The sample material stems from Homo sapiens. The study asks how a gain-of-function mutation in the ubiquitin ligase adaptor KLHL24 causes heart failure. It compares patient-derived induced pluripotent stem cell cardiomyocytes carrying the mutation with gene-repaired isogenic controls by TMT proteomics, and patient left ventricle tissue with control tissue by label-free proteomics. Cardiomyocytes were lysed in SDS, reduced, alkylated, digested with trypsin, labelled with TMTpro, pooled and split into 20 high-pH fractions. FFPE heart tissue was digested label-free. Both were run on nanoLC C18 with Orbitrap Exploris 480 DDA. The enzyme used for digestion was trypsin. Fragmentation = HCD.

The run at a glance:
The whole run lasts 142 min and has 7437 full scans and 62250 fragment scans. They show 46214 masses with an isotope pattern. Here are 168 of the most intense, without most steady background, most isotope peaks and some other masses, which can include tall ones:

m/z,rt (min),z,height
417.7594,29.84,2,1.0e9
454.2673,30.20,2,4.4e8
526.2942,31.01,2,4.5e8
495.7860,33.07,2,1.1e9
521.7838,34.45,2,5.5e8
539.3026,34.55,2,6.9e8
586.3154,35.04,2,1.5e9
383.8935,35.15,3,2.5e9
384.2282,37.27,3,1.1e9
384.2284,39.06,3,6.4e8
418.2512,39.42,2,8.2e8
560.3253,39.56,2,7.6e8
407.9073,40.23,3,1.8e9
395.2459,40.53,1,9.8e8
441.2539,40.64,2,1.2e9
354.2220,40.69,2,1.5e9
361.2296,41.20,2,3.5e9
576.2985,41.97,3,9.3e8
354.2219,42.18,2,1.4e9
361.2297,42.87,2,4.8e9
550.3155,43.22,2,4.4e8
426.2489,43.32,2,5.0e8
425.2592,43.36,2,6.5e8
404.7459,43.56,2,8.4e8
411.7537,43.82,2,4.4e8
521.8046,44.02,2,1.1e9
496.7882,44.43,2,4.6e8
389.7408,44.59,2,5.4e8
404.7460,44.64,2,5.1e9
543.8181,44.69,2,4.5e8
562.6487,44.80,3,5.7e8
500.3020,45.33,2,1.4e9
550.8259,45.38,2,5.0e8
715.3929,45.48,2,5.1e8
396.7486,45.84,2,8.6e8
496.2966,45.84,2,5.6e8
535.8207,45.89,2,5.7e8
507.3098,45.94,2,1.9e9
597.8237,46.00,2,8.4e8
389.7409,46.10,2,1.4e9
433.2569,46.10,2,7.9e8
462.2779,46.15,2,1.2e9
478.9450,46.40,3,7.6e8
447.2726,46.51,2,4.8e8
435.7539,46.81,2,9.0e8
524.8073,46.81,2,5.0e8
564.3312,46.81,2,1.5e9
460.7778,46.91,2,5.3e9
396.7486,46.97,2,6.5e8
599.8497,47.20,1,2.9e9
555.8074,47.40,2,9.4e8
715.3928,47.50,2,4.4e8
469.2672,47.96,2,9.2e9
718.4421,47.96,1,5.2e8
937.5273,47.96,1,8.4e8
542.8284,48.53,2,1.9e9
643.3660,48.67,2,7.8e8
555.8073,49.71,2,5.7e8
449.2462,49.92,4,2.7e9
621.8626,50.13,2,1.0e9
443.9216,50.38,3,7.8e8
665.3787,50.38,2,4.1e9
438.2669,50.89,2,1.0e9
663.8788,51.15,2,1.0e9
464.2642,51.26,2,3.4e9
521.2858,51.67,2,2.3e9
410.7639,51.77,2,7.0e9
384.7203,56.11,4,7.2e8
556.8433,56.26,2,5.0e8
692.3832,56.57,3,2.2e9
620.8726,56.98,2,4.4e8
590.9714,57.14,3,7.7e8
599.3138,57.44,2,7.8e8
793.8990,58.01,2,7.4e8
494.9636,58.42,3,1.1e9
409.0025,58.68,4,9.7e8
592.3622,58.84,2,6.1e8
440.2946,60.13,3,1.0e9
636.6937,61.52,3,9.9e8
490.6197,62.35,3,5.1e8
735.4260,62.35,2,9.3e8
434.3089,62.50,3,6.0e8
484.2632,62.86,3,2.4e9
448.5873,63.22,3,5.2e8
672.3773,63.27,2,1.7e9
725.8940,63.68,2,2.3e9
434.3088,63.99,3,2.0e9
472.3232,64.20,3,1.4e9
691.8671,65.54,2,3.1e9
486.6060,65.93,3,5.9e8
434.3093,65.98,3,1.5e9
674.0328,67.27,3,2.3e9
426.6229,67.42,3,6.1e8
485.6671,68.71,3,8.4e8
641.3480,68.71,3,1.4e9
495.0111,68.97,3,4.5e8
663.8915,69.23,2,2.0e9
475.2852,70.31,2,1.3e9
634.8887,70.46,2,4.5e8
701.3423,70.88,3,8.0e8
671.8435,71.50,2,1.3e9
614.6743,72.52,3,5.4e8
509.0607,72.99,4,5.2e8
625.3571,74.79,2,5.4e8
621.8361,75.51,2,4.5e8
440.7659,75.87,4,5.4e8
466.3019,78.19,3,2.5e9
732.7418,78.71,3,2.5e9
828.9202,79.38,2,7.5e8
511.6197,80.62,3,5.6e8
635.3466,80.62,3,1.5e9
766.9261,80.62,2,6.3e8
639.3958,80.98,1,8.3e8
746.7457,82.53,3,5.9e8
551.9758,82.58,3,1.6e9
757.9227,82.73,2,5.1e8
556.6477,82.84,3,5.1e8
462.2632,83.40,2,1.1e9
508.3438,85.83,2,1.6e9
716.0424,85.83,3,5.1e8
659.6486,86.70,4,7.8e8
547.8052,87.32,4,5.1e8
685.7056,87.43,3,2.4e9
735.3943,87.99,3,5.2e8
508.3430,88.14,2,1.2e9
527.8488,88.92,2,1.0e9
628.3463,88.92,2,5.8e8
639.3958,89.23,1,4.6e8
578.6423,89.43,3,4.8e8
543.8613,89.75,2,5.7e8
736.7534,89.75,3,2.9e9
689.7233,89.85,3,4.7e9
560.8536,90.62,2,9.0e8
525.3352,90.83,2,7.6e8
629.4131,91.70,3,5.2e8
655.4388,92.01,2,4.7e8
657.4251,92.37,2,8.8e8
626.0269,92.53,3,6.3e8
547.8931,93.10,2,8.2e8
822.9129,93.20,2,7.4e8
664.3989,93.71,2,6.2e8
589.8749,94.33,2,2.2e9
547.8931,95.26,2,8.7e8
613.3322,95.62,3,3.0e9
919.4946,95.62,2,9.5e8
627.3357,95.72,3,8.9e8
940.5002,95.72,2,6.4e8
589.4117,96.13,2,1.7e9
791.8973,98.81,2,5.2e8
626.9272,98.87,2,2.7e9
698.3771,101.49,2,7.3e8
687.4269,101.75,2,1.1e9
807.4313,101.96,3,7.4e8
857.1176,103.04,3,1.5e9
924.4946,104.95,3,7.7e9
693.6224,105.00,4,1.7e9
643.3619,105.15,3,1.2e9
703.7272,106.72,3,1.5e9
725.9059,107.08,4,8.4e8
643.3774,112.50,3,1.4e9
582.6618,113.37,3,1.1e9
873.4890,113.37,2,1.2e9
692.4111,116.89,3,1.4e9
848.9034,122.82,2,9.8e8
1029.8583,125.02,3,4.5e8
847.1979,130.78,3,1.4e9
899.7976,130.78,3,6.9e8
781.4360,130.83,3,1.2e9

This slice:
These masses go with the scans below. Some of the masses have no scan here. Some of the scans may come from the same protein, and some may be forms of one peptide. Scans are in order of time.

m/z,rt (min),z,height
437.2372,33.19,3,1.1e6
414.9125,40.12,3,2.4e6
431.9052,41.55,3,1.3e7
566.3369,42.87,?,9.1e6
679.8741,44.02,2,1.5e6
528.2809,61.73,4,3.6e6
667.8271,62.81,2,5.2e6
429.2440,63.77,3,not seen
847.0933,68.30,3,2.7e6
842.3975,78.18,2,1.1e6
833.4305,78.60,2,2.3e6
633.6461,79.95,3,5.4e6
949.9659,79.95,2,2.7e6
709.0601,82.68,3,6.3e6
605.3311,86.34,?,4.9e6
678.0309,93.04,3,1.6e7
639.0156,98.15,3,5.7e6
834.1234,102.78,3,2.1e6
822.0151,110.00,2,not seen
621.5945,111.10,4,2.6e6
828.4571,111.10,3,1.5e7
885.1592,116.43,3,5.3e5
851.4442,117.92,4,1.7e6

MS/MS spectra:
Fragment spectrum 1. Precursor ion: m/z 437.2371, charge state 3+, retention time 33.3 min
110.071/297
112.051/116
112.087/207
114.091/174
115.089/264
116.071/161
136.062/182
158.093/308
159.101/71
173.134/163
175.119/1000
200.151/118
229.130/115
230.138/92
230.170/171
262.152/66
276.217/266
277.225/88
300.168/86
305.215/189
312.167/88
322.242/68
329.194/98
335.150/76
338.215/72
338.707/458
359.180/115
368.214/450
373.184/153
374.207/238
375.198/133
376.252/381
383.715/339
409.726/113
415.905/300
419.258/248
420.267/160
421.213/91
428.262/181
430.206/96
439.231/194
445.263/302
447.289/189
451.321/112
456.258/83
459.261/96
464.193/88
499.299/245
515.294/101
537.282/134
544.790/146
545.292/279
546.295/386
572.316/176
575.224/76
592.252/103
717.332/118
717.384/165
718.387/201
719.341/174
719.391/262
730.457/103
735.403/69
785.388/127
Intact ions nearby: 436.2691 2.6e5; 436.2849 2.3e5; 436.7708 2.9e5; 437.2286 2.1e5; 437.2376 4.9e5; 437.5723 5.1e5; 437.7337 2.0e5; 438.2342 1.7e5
Annotation: y1 (175.119), b4(2+) (374.207), b5(2+) (409.726), b6(2+) (459.261), y1-NH3 (158.093), y2-NH3 (229.130), y3-CH4SO (329.194), y4-CH4SO (428.262), y5-CH4SO (499.299), y8-CH4SO (785.388), precursor-CH4SO(3+) (415.905), R-NH3 immonium (112.087), whole tag (305.215)
Match: [+304.2071]-RGNDAVM[+15.9949]AR
How sure: 95%
Protein: Cytoplasmic aconitate hydratase (ACO1, P21399)

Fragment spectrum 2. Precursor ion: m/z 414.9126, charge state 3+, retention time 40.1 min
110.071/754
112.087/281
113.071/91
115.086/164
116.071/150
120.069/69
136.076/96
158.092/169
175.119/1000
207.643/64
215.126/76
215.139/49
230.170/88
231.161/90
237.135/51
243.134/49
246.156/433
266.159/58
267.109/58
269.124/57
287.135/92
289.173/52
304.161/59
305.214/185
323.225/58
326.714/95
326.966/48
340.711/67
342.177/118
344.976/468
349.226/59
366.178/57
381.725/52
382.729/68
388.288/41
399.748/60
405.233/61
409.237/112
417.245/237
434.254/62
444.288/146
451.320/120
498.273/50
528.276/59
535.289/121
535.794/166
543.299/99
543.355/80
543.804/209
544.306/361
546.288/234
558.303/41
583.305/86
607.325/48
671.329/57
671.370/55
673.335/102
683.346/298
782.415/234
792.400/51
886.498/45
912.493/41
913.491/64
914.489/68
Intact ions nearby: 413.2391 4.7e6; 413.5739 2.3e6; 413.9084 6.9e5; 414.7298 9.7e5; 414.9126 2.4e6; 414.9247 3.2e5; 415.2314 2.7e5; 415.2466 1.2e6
Annotation: y1 (175.119), y2 (304.161), y3 (417.245), y4 (546.288), y5 (683.346), y5(2+) (342.177), y6 (782.415), b1(2+) (231.161), b3(2+) (349.226), y1-NH3 (158.092), y2-NH3 (287.135), y4-H2O (528.276), b2-NH3 (543.355), b3-NH3(2+) (340.711), b4-NH3(2+) (405.233), precursor-NH3(3+) (409.237), internal-EL-CO (215.139), internal-VH (237.135), internal-EL (243.134), internal-HE (267.109), internal-VHE (366.178), H immonium (110.071), R-NH3 immonium (112.087), whole tag (305.214)
Match: [+304.2071]-RVHELER
How sure: 99%
Protein: Dehydrogenase/reductase SDR family member 7 (DHRS7, Q9Y394)

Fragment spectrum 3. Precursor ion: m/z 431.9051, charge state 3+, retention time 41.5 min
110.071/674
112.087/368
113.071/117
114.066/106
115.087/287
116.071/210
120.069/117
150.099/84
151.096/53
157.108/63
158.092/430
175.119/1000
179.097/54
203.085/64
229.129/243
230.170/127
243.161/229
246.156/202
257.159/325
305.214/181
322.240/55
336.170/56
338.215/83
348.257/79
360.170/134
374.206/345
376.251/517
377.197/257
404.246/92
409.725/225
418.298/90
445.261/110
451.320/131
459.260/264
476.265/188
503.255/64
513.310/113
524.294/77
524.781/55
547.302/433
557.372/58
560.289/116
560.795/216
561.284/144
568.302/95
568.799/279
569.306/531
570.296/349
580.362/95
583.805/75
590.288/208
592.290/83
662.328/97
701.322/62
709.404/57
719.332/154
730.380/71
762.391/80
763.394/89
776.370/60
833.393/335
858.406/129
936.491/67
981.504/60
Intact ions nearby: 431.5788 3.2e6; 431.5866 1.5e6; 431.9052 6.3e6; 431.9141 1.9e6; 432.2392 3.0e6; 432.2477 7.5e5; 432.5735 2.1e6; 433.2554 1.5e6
Against scan 1, this peptide measures about 16.00 Da lighter. Shared peaks include scan 1's b4(2+), b5(2+), b6(2+) and y1.
Annotation: y1 (175.119), y2 (246.156), y3 (377.197), y4 (476.265), y5 (547.302), y6 (662.328), y7 (776.370), y8 (833.393), b4(2+) (374.206), b5(2+) (409.725), b6(2+) (459.260), b7(2+) (524.781), y1-H2O (157.108), y1-NH3 (158.092), y2-NH3 (229.129), y3-NH3 (360.170), b4-NH3 (730.380), R-NH3 immonium (112.087), whole tag (305.214)
Match: [+304.2071]-RGNDAVMAR
How sure: 99%
Protein: Cytoplasmic aconitate hydratase (ACO1, P21399)

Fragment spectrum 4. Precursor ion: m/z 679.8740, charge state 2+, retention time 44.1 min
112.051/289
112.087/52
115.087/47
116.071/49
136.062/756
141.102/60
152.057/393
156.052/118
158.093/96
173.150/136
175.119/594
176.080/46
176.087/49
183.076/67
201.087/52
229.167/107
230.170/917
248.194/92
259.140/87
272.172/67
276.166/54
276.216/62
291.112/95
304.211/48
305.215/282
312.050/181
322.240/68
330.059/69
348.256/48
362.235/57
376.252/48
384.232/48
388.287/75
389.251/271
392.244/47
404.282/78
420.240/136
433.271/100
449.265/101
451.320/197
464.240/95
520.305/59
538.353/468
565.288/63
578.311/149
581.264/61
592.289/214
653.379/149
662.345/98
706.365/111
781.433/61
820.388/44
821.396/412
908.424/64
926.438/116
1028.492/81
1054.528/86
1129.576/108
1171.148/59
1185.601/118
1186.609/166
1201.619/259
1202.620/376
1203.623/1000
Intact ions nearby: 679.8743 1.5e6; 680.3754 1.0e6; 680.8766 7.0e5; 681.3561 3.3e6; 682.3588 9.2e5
Annotation: y1 (451.320), y2 (538.353), y3 (653.379), y4 (781.433), b1 (362.235), b2 (449.265), b3 (578.311), b4 (706.365), b5 (821.396), b6 (908.424), whole tag (305.215)
Match: [+304.2071]-GSEQDSK[+304.2071]
How sure: 85%
Protein: Putative E3 ubiquitin-protein ligase UNKL (UNKL, Q9H9P5)

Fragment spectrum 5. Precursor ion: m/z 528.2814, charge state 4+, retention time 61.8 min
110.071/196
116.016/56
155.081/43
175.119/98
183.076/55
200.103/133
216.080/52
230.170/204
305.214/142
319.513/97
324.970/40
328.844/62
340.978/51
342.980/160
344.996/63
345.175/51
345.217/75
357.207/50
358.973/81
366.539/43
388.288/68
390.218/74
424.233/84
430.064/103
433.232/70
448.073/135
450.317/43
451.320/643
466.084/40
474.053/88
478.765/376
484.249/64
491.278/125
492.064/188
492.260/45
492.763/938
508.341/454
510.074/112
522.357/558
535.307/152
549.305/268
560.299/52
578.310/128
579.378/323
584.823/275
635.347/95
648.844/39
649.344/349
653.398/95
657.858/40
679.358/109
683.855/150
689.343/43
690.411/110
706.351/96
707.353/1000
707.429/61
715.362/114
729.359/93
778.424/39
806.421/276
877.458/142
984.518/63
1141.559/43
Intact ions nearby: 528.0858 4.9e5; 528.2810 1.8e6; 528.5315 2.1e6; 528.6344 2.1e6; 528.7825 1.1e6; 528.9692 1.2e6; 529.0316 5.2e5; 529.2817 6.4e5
Annotation: y1 (451.320), y2 (522.357), y3 (653.398), b4(2+) (424.233), b5 (984.518), b5(2+) (492.763), b5(3+) (328.844), b6(2+) (549.305), b6(3+) (366.539), b7(2+) (584.823), b7(3+) (390.218), b8(2+) (649.344), b8(3+) (433.232), b9(2+) (729.359), b5-NH3(2+) (484.249), H immonium (110.071), whole tag (305.214)
Match: [+304.2071]-EREQHIAEC[+57.0215]MAK[+304.2071]
How sure: 99%
Protein: Large ribosomal subunit protein mL64 (GADD45GIP1, Q8TAE8)
Likely also present: [+304.2071]-ADSEVAQAGK[+304.2071] (3+), giving b2 (491.278), y2 (508.341), b3 (578.310), y3 (579.378), b4 (707.353), b5 (806.421), b6 (877.458)

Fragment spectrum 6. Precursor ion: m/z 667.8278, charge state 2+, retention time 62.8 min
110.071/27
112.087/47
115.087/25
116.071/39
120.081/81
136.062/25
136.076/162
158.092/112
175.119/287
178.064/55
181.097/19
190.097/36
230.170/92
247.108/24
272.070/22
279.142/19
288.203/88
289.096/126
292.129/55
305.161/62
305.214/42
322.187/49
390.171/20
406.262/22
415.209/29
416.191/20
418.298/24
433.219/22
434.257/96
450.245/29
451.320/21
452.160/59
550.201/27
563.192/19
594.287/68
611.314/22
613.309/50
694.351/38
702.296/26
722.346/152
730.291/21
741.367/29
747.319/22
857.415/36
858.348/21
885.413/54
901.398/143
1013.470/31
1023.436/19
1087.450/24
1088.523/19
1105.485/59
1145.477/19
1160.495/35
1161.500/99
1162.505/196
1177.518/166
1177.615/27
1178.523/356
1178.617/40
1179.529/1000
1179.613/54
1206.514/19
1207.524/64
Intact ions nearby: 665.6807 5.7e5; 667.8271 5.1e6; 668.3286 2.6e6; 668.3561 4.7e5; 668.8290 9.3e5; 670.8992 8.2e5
Annotation: y1 (175.119), y2 (322.187), y3 (450.245), y4 (613.309), y5 (741.367), y6 (901.398), b1 (434.257), b2 (594.287), b3 (722.346), b4 (885.413), b5 (1013.470), y1-NH3 (158.092), y2-NH3 (305.161), y3-NH3 (433.219), a1 (406.262), a3 (694.351), a4 (857.415), internal-C[+57.0215]QY (452.160), R-NH3 immonium (112.087), F immonium (120.081), Y immonium (136.076), whole tag (305.214)
Match: [+304.2071]-EC[+57.0215]QYQFR
How sure: 99%
Protein: Protein Wnt-7b (WNT7B, P56706) (or a close relative)

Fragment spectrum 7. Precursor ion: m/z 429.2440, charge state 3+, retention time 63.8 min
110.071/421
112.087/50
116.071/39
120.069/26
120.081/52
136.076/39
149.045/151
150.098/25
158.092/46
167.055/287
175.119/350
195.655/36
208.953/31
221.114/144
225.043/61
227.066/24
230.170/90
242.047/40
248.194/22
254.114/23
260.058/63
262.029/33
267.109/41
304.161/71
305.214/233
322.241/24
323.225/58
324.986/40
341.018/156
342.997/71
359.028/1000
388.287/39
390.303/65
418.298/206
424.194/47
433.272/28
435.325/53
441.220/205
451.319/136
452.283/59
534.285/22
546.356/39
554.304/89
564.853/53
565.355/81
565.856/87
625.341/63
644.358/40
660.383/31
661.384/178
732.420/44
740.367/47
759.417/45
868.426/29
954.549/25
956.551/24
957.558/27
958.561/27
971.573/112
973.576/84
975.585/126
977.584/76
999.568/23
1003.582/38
Annotation: y1 (175.119), y2 (304.161), y3 (441.220), y3(2+) (221.114), y4 (554.304), y5 (625.341), y6 (740.367), y7 (868.426), b1 (418.298), b2 (546.356), b3 (661.384), b4 (732.420), y1-NH3 (158.092), y3-NH3 (424.194), b3-NH3 (644.358), a1 (390.303), H immonium (110.071), R-NH3 immonium (112.087), whole tag (305.214)
Match: [+304.2071]-LQDAIHER
How sure: 99%
Protein: Liprin-alpha-4 (PPFIA4, O75335)

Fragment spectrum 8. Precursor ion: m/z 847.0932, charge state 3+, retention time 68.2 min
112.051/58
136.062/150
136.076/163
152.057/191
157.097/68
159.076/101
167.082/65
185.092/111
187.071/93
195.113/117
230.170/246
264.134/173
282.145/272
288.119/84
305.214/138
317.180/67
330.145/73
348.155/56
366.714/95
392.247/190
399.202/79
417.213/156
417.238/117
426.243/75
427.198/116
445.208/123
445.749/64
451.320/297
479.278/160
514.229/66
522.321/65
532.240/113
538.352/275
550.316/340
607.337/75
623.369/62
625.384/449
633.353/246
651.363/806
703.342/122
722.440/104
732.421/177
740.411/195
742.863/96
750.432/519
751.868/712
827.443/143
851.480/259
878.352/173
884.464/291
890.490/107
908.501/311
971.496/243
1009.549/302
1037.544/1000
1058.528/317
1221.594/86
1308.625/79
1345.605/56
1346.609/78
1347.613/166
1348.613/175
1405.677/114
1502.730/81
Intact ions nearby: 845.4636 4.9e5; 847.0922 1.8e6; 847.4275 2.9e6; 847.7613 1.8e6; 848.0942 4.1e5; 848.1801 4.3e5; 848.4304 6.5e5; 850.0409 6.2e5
Annotation: y1 (451.320), y2 (538.352), y3 (625.384), y4 (740.411), y5 (827.443), y6 (884.464), y7 (971.496), y8 (1058.528), y9 (1221.594), y10 (1308.625), y11 (1405.677), y11(2+) (703.342), y12 (1502.730), y12(2+) (751.868), b1 (392.247), b2 (479.278), b3 (550.316), b4 (651.363), b5 (750.432), b6 (851.480), b7 (908.501), b8 (1037.544), y12-H2O(2+) (742.863), b4-H2O (633.353), b5-H2O (732.421), b7-H2O (890.490), a3 (522.321), a4 (623.369), a5 (722.440), a8 (1009.549), internal-PS-CO (157.097), internal-SA (159.076), internal-PS-H2O (167.082), internal-PS (185.092), internal-GE (187.071), internal-PP (195.113), internal-PPS-H2O (264.134), internal-PPS (282.145), internal-TGE (288.119), internal-PSY-H2O (330.145), internal-PSY (348.155), internal-PPSY (445.208), internal-PPSYS (532.240), Y immonium (136.076), whole tag (305.214)
Match: [+304.2071]-SSATVTGEPPSYSSGSDSSK[+304.2071]
How sure: 99%
Protein: Nuclear pore complex protein Nup214 (NUP214, P35658)

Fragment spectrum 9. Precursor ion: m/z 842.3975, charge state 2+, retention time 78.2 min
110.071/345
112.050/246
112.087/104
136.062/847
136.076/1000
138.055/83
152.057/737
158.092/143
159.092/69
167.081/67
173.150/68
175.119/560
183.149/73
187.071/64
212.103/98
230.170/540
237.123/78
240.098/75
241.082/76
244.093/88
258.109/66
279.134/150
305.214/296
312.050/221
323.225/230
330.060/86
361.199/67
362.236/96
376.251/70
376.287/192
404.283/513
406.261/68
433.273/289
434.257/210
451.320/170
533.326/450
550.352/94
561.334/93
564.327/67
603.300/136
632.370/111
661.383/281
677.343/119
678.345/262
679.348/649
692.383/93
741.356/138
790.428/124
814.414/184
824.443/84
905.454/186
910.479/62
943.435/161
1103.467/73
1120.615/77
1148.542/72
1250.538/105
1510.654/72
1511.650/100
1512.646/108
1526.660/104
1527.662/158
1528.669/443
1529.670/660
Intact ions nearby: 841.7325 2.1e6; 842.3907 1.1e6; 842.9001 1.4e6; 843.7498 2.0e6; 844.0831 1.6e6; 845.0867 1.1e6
Annotation: y1 (175.119), y2 (361.199), y4 (603.300), y7 (943.435), y8 (1103.467), y9 (1250.538), b1 (434.257), b3 (741.356), y1-NH3 (158.092), a1 (406.261), R-NH3 immonium (112.087), W immonium (159.092), whole tag (305.214)
Match: [+304.2071]-EFC[+57.0215]PNEQNWR
How sure: 90%
Protein: DnaJ homolog subfamily A member 4 (DNAJA4, Q8WW22)

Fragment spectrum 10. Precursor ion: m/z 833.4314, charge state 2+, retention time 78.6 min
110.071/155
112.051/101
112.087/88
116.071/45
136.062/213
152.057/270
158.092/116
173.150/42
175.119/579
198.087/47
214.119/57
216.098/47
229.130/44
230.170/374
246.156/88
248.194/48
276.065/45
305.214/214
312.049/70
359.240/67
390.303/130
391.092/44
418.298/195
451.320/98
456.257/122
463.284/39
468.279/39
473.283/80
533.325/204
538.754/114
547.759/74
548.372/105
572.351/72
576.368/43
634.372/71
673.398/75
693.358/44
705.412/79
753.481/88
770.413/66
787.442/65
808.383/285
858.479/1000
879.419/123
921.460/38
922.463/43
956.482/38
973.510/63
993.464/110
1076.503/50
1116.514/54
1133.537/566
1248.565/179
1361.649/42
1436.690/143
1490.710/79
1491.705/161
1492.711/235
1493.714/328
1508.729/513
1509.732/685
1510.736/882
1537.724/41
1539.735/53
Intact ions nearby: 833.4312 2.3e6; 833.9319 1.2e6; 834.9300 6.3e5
Annotation: y1 (175.119), y2 (246.156), y3 (359.240), y4 (473.283), y5 (572.351), y6 (673.398), y7 (787.442), y8 (858.479), y9 (973.510), y10 (1133.537), y11 (1248.565), b1 (418.298), b2 (533.325), b3 (693.358), b4 (808.383), b5 (879.419), b6 (993.464), y1-NH3 (158.092), y2-NH3 (229.130), y4-NH3 (456.257), y7-NH3 (770.413), y9-NH3 (956.482), y10-NH3 (1116.514), b7-H2O (1076.503), a1 (390.303), internal-NT-H2O (198.087), internal-VN (214.119), internal-NT (216.098), internal-DC[+57.0215] (276.065), internal-DC[+57.0215]D (391.092), R-NH3 immonium (112.087), whole tag (305.214)
Match: [+304.2071]-LDC[+57.0215]DANTVNLAR
How sure: 99%
Protein: E3 ubiquitin-protein ligase RNF146 (RNF146, Q9NTX7)

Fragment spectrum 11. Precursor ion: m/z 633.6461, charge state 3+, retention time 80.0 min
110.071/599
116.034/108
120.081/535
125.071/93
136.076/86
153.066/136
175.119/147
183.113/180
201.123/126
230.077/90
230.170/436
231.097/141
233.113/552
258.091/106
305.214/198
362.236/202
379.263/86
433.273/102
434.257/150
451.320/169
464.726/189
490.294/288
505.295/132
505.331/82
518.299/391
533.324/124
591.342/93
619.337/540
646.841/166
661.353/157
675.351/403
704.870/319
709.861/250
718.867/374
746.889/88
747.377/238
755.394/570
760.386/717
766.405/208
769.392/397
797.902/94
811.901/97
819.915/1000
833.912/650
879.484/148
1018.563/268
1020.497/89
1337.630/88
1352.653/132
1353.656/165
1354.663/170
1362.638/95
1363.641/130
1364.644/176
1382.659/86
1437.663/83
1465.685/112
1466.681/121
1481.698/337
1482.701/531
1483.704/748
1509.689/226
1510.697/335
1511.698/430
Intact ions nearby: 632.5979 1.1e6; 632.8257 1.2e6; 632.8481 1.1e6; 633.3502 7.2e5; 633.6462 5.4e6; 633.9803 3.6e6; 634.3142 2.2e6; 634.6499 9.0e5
Annotation: y2 (233.113), b1 (362.236), b2 (490.294), b3 (619.337), b4 (766.405), b5 (879.484), b6(2+) (518.299), b8(2+) (646.841), b9(2+) (675.351), b10(2+) (718.867), b11(2+) (769.392), b12(2+) (833.912), y1-H2O (116.034), b6-NH3 (1018.563), b10-H2O(2+) (709.861), b11-H2O(2+) (760.386), a3 (591.342), F immonium (120.081), whole tag (305.214)
Match: [+304.2071]-GQEFLRPC[+57.0215]GSTEVD
How sure: 99%
Protein: Prolyl 4-hydroxylase subunit alpha-2 (P4HA2, O15460)

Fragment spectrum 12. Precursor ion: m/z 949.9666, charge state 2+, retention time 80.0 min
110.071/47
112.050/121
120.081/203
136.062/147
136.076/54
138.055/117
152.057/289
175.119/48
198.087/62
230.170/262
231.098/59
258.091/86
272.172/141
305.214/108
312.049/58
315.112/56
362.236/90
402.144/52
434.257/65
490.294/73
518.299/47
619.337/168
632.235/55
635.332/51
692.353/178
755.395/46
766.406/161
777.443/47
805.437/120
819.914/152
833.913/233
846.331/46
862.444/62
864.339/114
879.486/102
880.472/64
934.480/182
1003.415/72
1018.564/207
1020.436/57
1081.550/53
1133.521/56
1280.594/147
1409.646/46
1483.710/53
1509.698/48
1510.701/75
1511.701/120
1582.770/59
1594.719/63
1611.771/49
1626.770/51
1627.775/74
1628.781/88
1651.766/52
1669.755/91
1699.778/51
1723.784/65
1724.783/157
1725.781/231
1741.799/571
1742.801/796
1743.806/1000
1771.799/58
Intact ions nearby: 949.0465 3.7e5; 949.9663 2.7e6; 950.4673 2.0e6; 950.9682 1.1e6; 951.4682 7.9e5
The same neutral mass as scan 11, in a different charge state and at about the same time. The peaks in common include scan 11's b1, b2, b3, b4, b5 and b12(2+).
Annotation: y8 (864.339), y9 (1020.436), y10 (1133.521), y11 (1280.594), y12 (1409.646), b1 (362.236), b2 (490.294), b3 (619.337), b4 (766.406), b5 (879.486), b12(2+) (833.913), y8-H2O (846.331), y9-NH3 (1003.415), b6-NH3 (1018.564), internal-PC[+57.0215]G (315.112), internal-PC[+57.0215]GS (402.144), internal-PC[+57.0215]GSTE (632.235), F immonium (120.081), whole tag (305.214)
Match: [+304.2071]-GQEFLRPC[+57.0215]GSTEVD
How sure: 99%
Protein: Prolyl 4-hydroxylase subunit alpha-2 (P4HA2, O15460)

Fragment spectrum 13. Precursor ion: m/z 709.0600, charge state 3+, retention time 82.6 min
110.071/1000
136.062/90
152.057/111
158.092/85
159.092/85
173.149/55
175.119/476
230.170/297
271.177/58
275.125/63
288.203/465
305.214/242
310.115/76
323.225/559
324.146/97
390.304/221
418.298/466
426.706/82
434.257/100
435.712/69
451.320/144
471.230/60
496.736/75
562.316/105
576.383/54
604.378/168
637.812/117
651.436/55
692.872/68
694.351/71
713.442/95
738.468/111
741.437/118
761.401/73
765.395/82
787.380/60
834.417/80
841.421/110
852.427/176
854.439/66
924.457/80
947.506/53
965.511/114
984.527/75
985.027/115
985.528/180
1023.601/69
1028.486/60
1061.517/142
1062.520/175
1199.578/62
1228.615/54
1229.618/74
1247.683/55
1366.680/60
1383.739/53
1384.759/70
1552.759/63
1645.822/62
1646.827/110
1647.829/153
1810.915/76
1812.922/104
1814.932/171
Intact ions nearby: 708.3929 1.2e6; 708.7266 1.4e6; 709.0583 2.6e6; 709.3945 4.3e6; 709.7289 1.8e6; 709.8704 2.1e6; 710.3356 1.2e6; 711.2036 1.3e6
Annotation: y1 (451.320), y3 (651.436), y4 (738.468), y7 (1023.601), b1 (434.257), b4 (765.395), b5 (852.427), b6 (965.511), b9(2+) (637.812), b10(2+) (694.351), b5-H2O (834.417), b6-H2O (947.506), internal-HGD (310.115), H immonium (110.071), whole tag (305.214)
Match: [+304.2071]-ETTESLHGDISSLK[+304.2071]
How sure: 99%
Protein: Nuclear pore complex protein Nup214 (NUP214, P35658)

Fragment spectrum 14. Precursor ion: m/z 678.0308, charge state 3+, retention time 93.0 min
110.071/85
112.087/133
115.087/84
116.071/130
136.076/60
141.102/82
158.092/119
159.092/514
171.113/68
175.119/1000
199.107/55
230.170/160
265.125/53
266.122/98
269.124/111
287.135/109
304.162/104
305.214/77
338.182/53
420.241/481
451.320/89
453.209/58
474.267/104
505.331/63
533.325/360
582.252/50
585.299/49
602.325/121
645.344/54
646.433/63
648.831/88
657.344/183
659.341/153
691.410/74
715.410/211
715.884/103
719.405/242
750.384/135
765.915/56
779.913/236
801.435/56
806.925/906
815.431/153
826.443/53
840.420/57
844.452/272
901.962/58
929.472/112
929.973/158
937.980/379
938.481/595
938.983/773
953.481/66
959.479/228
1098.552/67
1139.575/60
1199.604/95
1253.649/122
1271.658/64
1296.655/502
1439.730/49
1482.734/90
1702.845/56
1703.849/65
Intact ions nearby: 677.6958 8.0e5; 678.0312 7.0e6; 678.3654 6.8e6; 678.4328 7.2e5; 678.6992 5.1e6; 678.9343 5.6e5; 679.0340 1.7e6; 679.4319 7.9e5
Annotation: y1 (175.119), y2 (304.162), y4 (474.267), y5 (602.325), y6 (715.410), y7 (844.452), y8 (959.479), y11(2+) (657.344), y12(2+) (750.384), y13(2+) (806.925), b1 (420.241), b2 (533.325), b3 (719.405), b8(2+) (659.341), b9(2+) (715.884), b10(2+) (779.913), b11(2+) (815.431), y1-NH3 (158.092), y2-NH3 (287.135), y5-NH3 (585.299), y7-H2O (826.443), y9-NH3 (1098.552), y10-NH3 (1199.604), y11-NH3 (1296.655), y11-NH3(2+) (648.831), y12-NH3 (1482.734), a2 (505.331), a3 (691.410), internal-AV (171.113), internal-PT (199.107), R-NH3 immonium (112.087), W immonium (159.092), whole tag (305.214)
Match: [+304.2071]-DIWPTRDEIQAVER
How sure: 99%
Protein: Cytoplasmic aconitate hydratase (ACO1, P21399)

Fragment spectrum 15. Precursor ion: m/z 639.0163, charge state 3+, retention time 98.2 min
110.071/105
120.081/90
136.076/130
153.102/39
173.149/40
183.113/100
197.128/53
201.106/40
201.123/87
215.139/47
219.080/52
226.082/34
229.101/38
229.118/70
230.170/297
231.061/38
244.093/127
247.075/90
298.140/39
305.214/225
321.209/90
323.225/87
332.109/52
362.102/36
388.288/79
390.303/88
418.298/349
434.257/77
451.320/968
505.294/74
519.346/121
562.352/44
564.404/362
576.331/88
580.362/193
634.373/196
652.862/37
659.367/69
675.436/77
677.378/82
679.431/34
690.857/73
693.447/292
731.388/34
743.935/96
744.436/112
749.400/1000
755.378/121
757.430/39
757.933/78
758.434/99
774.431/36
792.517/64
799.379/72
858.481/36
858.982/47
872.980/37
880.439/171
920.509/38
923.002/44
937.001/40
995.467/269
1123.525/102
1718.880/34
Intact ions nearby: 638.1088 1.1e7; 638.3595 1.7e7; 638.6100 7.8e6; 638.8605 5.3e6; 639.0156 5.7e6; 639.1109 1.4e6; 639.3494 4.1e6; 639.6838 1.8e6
Annotation: y1 (451.320), y2 (564.404), y3 (693.447), y4 (792.517), b1 (418.298), b2 (519.346), b3 (634.373), b4 (749.400), b5 (880.439), b6 (995.467), b7 (1123.525), y3-H2O (675.436), b4-H2O (731.388), a1 (390.303), internal-VE-CO (201.123), internal-DM-CO (219.080), internal-VE (229.118), internal-DD (231.061), internal-DQ (244.093), internal-DM (247.075), internal-TDD (332.109), internal-DDM (362.102), whole tag (305.214)
Match: [+304.2071]-ITDDMDQVELK[+304.2071]
How sure: 99%
Protein: DnaJ homolog subfamily A member 4 (DNAJA4, Q8WW22)

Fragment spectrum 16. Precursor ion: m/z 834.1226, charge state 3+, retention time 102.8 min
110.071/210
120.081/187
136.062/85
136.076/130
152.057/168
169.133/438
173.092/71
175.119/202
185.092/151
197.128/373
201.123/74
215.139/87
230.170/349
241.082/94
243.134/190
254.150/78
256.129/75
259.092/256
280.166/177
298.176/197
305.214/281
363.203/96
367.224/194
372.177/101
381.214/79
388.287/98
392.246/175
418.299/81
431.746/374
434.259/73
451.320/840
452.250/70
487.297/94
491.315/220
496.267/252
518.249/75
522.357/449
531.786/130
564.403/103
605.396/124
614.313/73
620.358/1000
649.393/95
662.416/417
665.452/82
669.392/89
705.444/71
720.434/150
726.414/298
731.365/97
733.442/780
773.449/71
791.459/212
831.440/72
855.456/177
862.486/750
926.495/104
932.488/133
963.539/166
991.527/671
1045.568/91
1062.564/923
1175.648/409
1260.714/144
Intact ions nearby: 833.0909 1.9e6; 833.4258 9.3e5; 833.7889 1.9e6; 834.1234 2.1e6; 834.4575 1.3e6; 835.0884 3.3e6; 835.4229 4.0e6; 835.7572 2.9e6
Annotation: y1 (451.320), y2 (522.357), y3 (669.392), y4 (726.414), y5 (855.456), y6 (926.495), b1 (392.246), b2 (491.315), b3 (620.358), b4 (733.442), b5 (862.486), b6 (991.527), b7 (1062.564), b8 (1175.648), y3-CH4SO (605.396), y4-CH4SO (662.416), y5-CH4SO (791.459), y7-CH4SO (963.539), y10-CH4SO (1260.714), a4 (705.444), internal-PV-CO (169.133), internal-TA (173.092), internal-PV (197.128), internal-VT (201.123), internal-EL-CO (215.139), internal-EE-H2O (241.082), internal-EL (243.134), internal-EE (259.092), internal-PVT-H2O (280.166), internal-PVT (298.176), internal-ELE (372.177), whole tag (305.214)
Match: [+304.2071]-SVELEEALPVTTAEGM[+15.9949]AK[+304.2071] as its M+1 isotope
How sure: 99%
Protein: Histone H1.10 (H1-10, Q92522)

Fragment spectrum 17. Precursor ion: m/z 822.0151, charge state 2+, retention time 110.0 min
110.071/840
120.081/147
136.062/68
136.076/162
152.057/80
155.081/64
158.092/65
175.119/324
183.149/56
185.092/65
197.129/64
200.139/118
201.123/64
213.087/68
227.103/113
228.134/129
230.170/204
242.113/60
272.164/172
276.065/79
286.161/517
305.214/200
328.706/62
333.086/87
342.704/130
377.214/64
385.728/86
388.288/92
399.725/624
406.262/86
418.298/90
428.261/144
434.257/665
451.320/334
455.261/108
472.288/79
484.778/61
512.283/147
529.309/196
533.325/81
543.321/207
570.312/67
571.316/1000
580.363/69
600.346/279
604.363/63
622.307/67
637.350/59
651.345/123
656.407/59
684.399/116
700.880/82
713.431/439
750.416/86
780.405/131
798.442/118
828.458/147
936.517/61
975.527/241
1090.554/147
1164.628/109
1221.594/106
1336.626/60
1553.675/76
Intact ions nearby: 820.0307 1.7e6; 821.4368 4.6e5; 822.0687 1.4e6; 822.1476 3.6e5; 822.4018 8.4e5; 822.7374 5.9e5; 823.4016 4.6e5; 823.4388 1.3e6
Annotation: -
Match: no confident match
A peptide near this m/z would explain some peaks: [+304.2071]-EHINLGC[+57.0215]DMDFDIAGPSIR (3+), giving y1 (175.119), y4 (472.288), y5 (529.309), b2 (571.316), y6 (600.346), b3 (684.399), y7 (713.431), b4 (798.442), y8 (828.458), y9 (975.527), y10 (1090.554), y11 (1221.594), y12 (1336.626), y14 (1553.675)

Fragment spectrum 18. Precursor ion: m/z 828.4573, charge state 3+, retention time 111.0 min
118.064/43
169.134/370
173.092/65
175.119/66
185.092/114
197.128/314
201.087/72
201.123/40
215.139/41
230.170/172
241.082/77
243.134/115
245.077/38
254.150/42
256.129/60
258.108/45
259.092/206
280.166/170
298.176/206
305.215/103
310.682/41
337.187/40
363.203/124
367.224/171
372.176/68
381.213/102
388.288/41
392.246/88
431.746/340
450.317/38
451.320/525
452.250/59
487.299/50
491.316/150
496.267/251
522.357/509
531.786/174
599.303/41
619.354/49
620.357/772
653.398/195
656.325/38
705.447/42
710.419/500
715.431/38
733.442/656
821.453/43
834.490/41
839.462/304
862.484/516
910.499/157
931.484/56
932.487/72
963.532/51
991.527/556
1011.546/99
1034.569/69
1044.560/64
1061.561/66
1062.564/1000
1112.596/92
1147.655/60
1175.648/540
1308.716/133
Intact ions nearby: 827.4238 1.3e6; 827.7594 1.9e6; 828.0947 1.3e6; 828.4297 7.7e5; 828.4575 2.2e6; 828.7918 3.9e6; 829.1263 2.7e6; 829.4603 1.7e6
Annotation: y1 (451.320), y2 (522.357), y3 (653.398), y4 (710.419), y5 (839.462), y6 (910.499), y7 (1011.546), y8 (1112.596), y10 (1308.716), b1 (392.246), b2 (491.316), b3 (620.357), b4 (733.442), b5 (862.484), b6 (991.527), b7 (1062.564), b8 (1175.648), y5-H2O (821.453), b4-H2O (715.431), b7-H2O (1044.560), a4 (705.447), a5 (834.490), a6 (963.532), a7 (1034.569), a8 (1147.655), internal-PV-CO (169.134), internal-TA (173.092), internal-PV (197.128), internal-EA (201.087), internal-VT (201.123), internal-EL-CO (215.139), internal-EE-H2O (241.082), internal-EL (243.134), internal-AEG (258.108), internal-EE (259.092), internal-PVT-H2O (280.166), internal-PVT (298.176), internal-ELE (372.176), internal-PVTTAE (599.303), whole tag (305.215)
Match: [+304.2071]-SVELEEALPVTTAEGMAK[+304.2071]
How sure: 99%
Protein: Histone H1.10 (H1-10, Q92522)

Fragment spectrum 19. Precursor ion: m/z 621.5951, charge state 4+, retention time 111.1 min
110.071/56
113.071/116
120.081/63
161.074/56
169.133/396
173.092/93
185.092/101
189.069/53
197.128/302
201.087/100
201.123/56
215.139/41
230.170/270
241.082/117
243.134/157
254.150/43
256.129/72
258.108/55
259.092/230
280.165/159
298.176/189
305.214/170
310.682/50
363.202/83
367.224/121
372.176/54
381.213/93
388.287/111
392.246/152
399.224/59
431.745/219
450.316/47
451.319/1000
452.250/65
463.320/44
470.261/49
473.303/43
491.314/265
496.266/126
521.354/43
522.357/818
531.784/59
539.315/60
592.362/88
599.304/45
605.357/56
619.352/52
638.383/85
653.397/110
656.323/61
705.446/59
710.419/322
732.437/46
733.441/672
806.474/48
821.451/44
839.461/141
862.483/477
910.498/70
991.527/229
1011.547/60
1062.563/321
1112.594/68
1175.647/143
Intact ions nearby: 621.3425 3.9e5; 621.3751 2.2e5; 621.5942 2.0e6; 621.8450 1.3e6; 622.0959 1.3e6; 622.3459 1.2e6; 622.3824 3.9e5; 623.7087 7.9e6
Same neutral mass as scan 18, in a different charge state and at about the same time. Recurring here: that scan's y1, y2, y3, y4, y5, y6, y7 and y8.
Annotation: y1 (451.319), y2 (522.357), y3 (653.397), y4 (710.419), y5 (839.461), y6 (910.498), y7 (1011.547), y8 (1112.594), b1 (392.246), b2 (491.314), b4 (733.441), b5 (862.483), b6 (991.527), b7 (1062.563), b8 (1175.647), y5-H2O (821.451), b2-H2O (473.303), a2 (463.320), a3 (592.362), a4 (705.446), internal-GM-CO (161.074), internal-PV-CO (169.133), internal-TA (173.092), internal-GM (189.069), internal-PV (197.128), internal-EA (201.087), internal-VT (201.123), internal-EL-CO (215.139), internal-EE-H2O (241.082), internal-EL (243.134), internal-AEG (258.108), internal-EE (259.092), internal-PVT-H2O (280.165), internal-PVT (298.176), internal-ELE (372.176), internal-PVTT (399.224), internal-PVTTA (470.261), internal-PVTTAE (599.304), whole tag (305.214)
Match: [+304.2071]-SVELEEALPVTTAEGMAK[+304.2071]
How sure: 99%
Protein: Histone H1.10 (H1-10, Q92522)

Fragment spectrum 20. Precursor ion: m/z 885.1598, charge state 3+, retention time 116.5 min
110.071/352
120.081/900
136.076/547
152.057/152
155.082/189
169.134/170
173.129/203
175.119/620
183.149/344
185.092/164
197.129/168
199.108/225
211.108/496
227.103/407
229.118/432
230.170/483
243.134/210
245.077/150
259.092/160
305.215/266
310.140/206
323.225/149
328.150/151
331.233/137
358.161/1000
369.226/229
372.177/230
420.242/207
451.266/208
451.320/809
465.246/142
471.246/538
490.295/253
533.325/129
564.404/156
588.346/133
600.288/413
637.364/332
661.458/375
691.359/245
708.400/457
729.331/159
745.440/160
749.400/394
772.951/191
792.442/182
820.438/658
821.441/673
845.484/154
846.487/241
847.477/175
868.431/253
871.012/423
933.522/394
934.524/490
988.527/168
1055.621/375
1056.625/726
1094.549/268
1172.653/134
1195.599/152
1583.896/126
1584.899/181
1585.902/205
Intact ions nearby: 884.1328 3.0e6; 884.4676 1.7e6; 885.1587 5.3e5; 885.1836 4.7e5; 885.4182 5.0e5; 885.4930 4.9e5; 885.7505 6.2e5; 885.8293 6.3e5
Annotation: y1 (451.320), y9(2+) (772.951), y11(2+) (871.012), b2 (229.118), b3 (358.161), b4 (471.246), b5 (600.288), b6 (729.331), b2-H2O (211.108), internal-ELE (372.177), whole tag (305.215)
Match: [+42.0106]-SVELEEALPVTTAEGMAK[+304.2071]K[+304.2071]
How sure: 90%
Protein: Histone H1.10 (H1-10, Q92522)
Likely also present: [+304.2071]-NAFAC[+57.0215]FDEEATGTIQEDYLR (3+), giving y1 (175.119), y3 (451.266), b2 (490.295), b3 (637.364), b4 (708.400), b5 (868.431), y9 (1094.549), y10 (1195.599)

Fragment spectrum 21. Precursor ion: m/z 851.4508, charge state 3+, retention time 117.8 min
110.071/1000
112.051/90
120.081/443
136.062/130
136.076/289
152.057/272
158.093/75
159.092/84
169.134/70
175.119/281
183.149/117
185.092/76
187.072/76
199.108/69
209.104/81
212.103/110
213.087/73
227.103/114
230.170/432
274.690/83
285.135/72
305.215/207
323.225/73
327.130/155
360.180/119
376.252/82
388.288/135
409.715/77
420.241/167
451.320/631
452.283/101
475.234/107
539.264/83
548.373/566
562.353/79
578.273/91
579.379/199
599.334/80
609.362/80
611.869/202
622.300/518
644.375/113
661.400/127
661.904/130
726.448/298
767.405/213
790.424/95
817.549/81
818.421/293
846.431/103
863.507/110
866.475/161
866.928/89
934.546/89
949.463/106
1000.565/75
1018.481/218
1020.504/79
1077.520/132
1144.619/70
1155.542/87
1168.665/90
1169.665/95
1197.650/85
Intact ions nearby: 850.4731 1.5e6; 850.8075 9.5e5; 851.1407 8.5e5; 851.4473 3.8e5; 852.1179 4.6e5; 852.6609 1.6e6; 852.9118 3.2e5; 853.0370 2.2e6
Annotation: y1 (451.320), y2 (579.379), y3 (726.448), y4 (863.507), y5 (934.546), b1 (420.241), b3 (622.300), b5 (818.421), b6 (949.463), b7 (1020.504), b8 (1077.520), y2-NH3 (562.353), a5 (790.424), H immonium (110.071), F immonium (120.081), whole tag (305.215)
Match: [+304.2071]-DSDPVMAGIGEEIAHFQK[+304.2071]
How sure: 99%
Protein: Nuclear pore complex protein Nup214 (NUP214, P35658)

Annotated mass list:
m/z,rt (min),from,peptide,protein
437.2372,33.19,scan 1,[+304.2071]-RGNDAVM[+15.9949]AR,ACO1
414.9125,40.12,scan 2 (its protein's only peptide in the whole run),[+304.2071]-RVHELER,DHRS7 (rests on one peptide)
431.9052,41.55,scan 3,[+304.2071]-RGNDAVMAR,ACO1
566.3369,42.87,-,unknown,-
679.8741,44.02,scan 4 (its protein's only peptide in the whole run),[+304.2071]-GSEQDSK[+304.2071],UNKL (rests on one peptide)
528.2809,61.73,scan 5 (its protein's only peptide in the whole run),[+304.2071]-EREQHIAEC[+57.0215]MAK[+304.2071],GADD45GIP1 (rests on one peptide)
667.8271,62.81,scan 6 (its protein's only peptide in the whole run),[+304.2071]-EC[+57.0215]QYQFR,WNT7B (or a close relative) (rests on one peptide)
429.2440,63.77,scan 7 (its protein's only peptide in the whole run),[+304.2071]-LQDAIHER,PPFIA4 (rests on one peptide)
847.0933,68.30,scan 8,[+304.2071]-SSATVTGEPPSYSSGSDSSK[+304.2071],NUP214
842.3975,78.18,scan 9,[+304.2071]-EFC[+57.0215]PNEQNWR,DNAJA4
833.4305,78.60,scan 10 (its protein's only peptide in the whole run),[+304.2071]-LDC[+57.0215]DANTVNLAR,RNF146 (rests on one peptide)
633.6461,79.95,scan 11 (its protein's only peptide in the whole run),[+304.2071]-GQEFLRPC[+57.0215]GSTEVD,P4HA2 (rests on one peptide)
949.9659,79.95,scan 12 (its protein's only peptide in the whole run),[+304.2071]-GQEFLRPC[+57.0215]GSTEVD,P4HA2 (rests on one peptide)
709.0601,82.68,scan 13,[+304.2071]-ETTESLHGDISSLK[+304.2071],NUP214
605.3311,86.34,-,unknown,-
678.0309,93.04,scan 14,[+304.2071]-DIWPTRDEIQAVER,ACO1
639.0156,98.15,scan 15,[+304.2071]-ITDDMDQVELK[+304.2071],DNAJA4
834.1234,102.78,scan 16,[+304.2071]-SVELEEALPVTTAEGM[+15.9949]AK[+304.2071] as its M+1 isotope,H1-10
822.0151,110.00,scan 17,unknown,-
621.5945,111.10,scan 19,[+304.2071]-SVELEEALPVTTAEGMAK[+304.2071],H1-10
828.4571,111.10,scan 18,[+304.2071]-SVELEEALPVTTAEGMAK[+304.2071],H1-10
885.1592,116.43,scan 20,[+42.0106]-SVELEEALPVTTAEGMAK[+304.2071]K[+304.2071],H1-10
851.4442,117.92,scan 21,[+304.2071]-DSDPVMAGIGEEIAHFQK[+304.2071],NUP214

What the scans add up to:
- Scans 1, 3 and 14: 2 peptides of Cytoplasmic aconitate hydratase (ACO1, P21399). These scans cover residues 588-601 and 713-721 of its 889 residues.
- Scans 8, 13 and 21: 3 peptides of Nuclear pore complex protein Nup214 (NUP214, P35658). These scans cover residues 491-510, 698-715 and 756-769 of its 2090 residues.
- Scans 9 and 15: 2 peptides of DnaJ homolog subfamily A member 4 (DNAJA4, Q8WW22). These scans cover residues 355-375 of its 397 residues.
- Scans 16, 18, 19 and 20: 2 peptides of Histone H1.10 (H1-10, Q92522). These scans cover residues 2-20 of its 213 residues.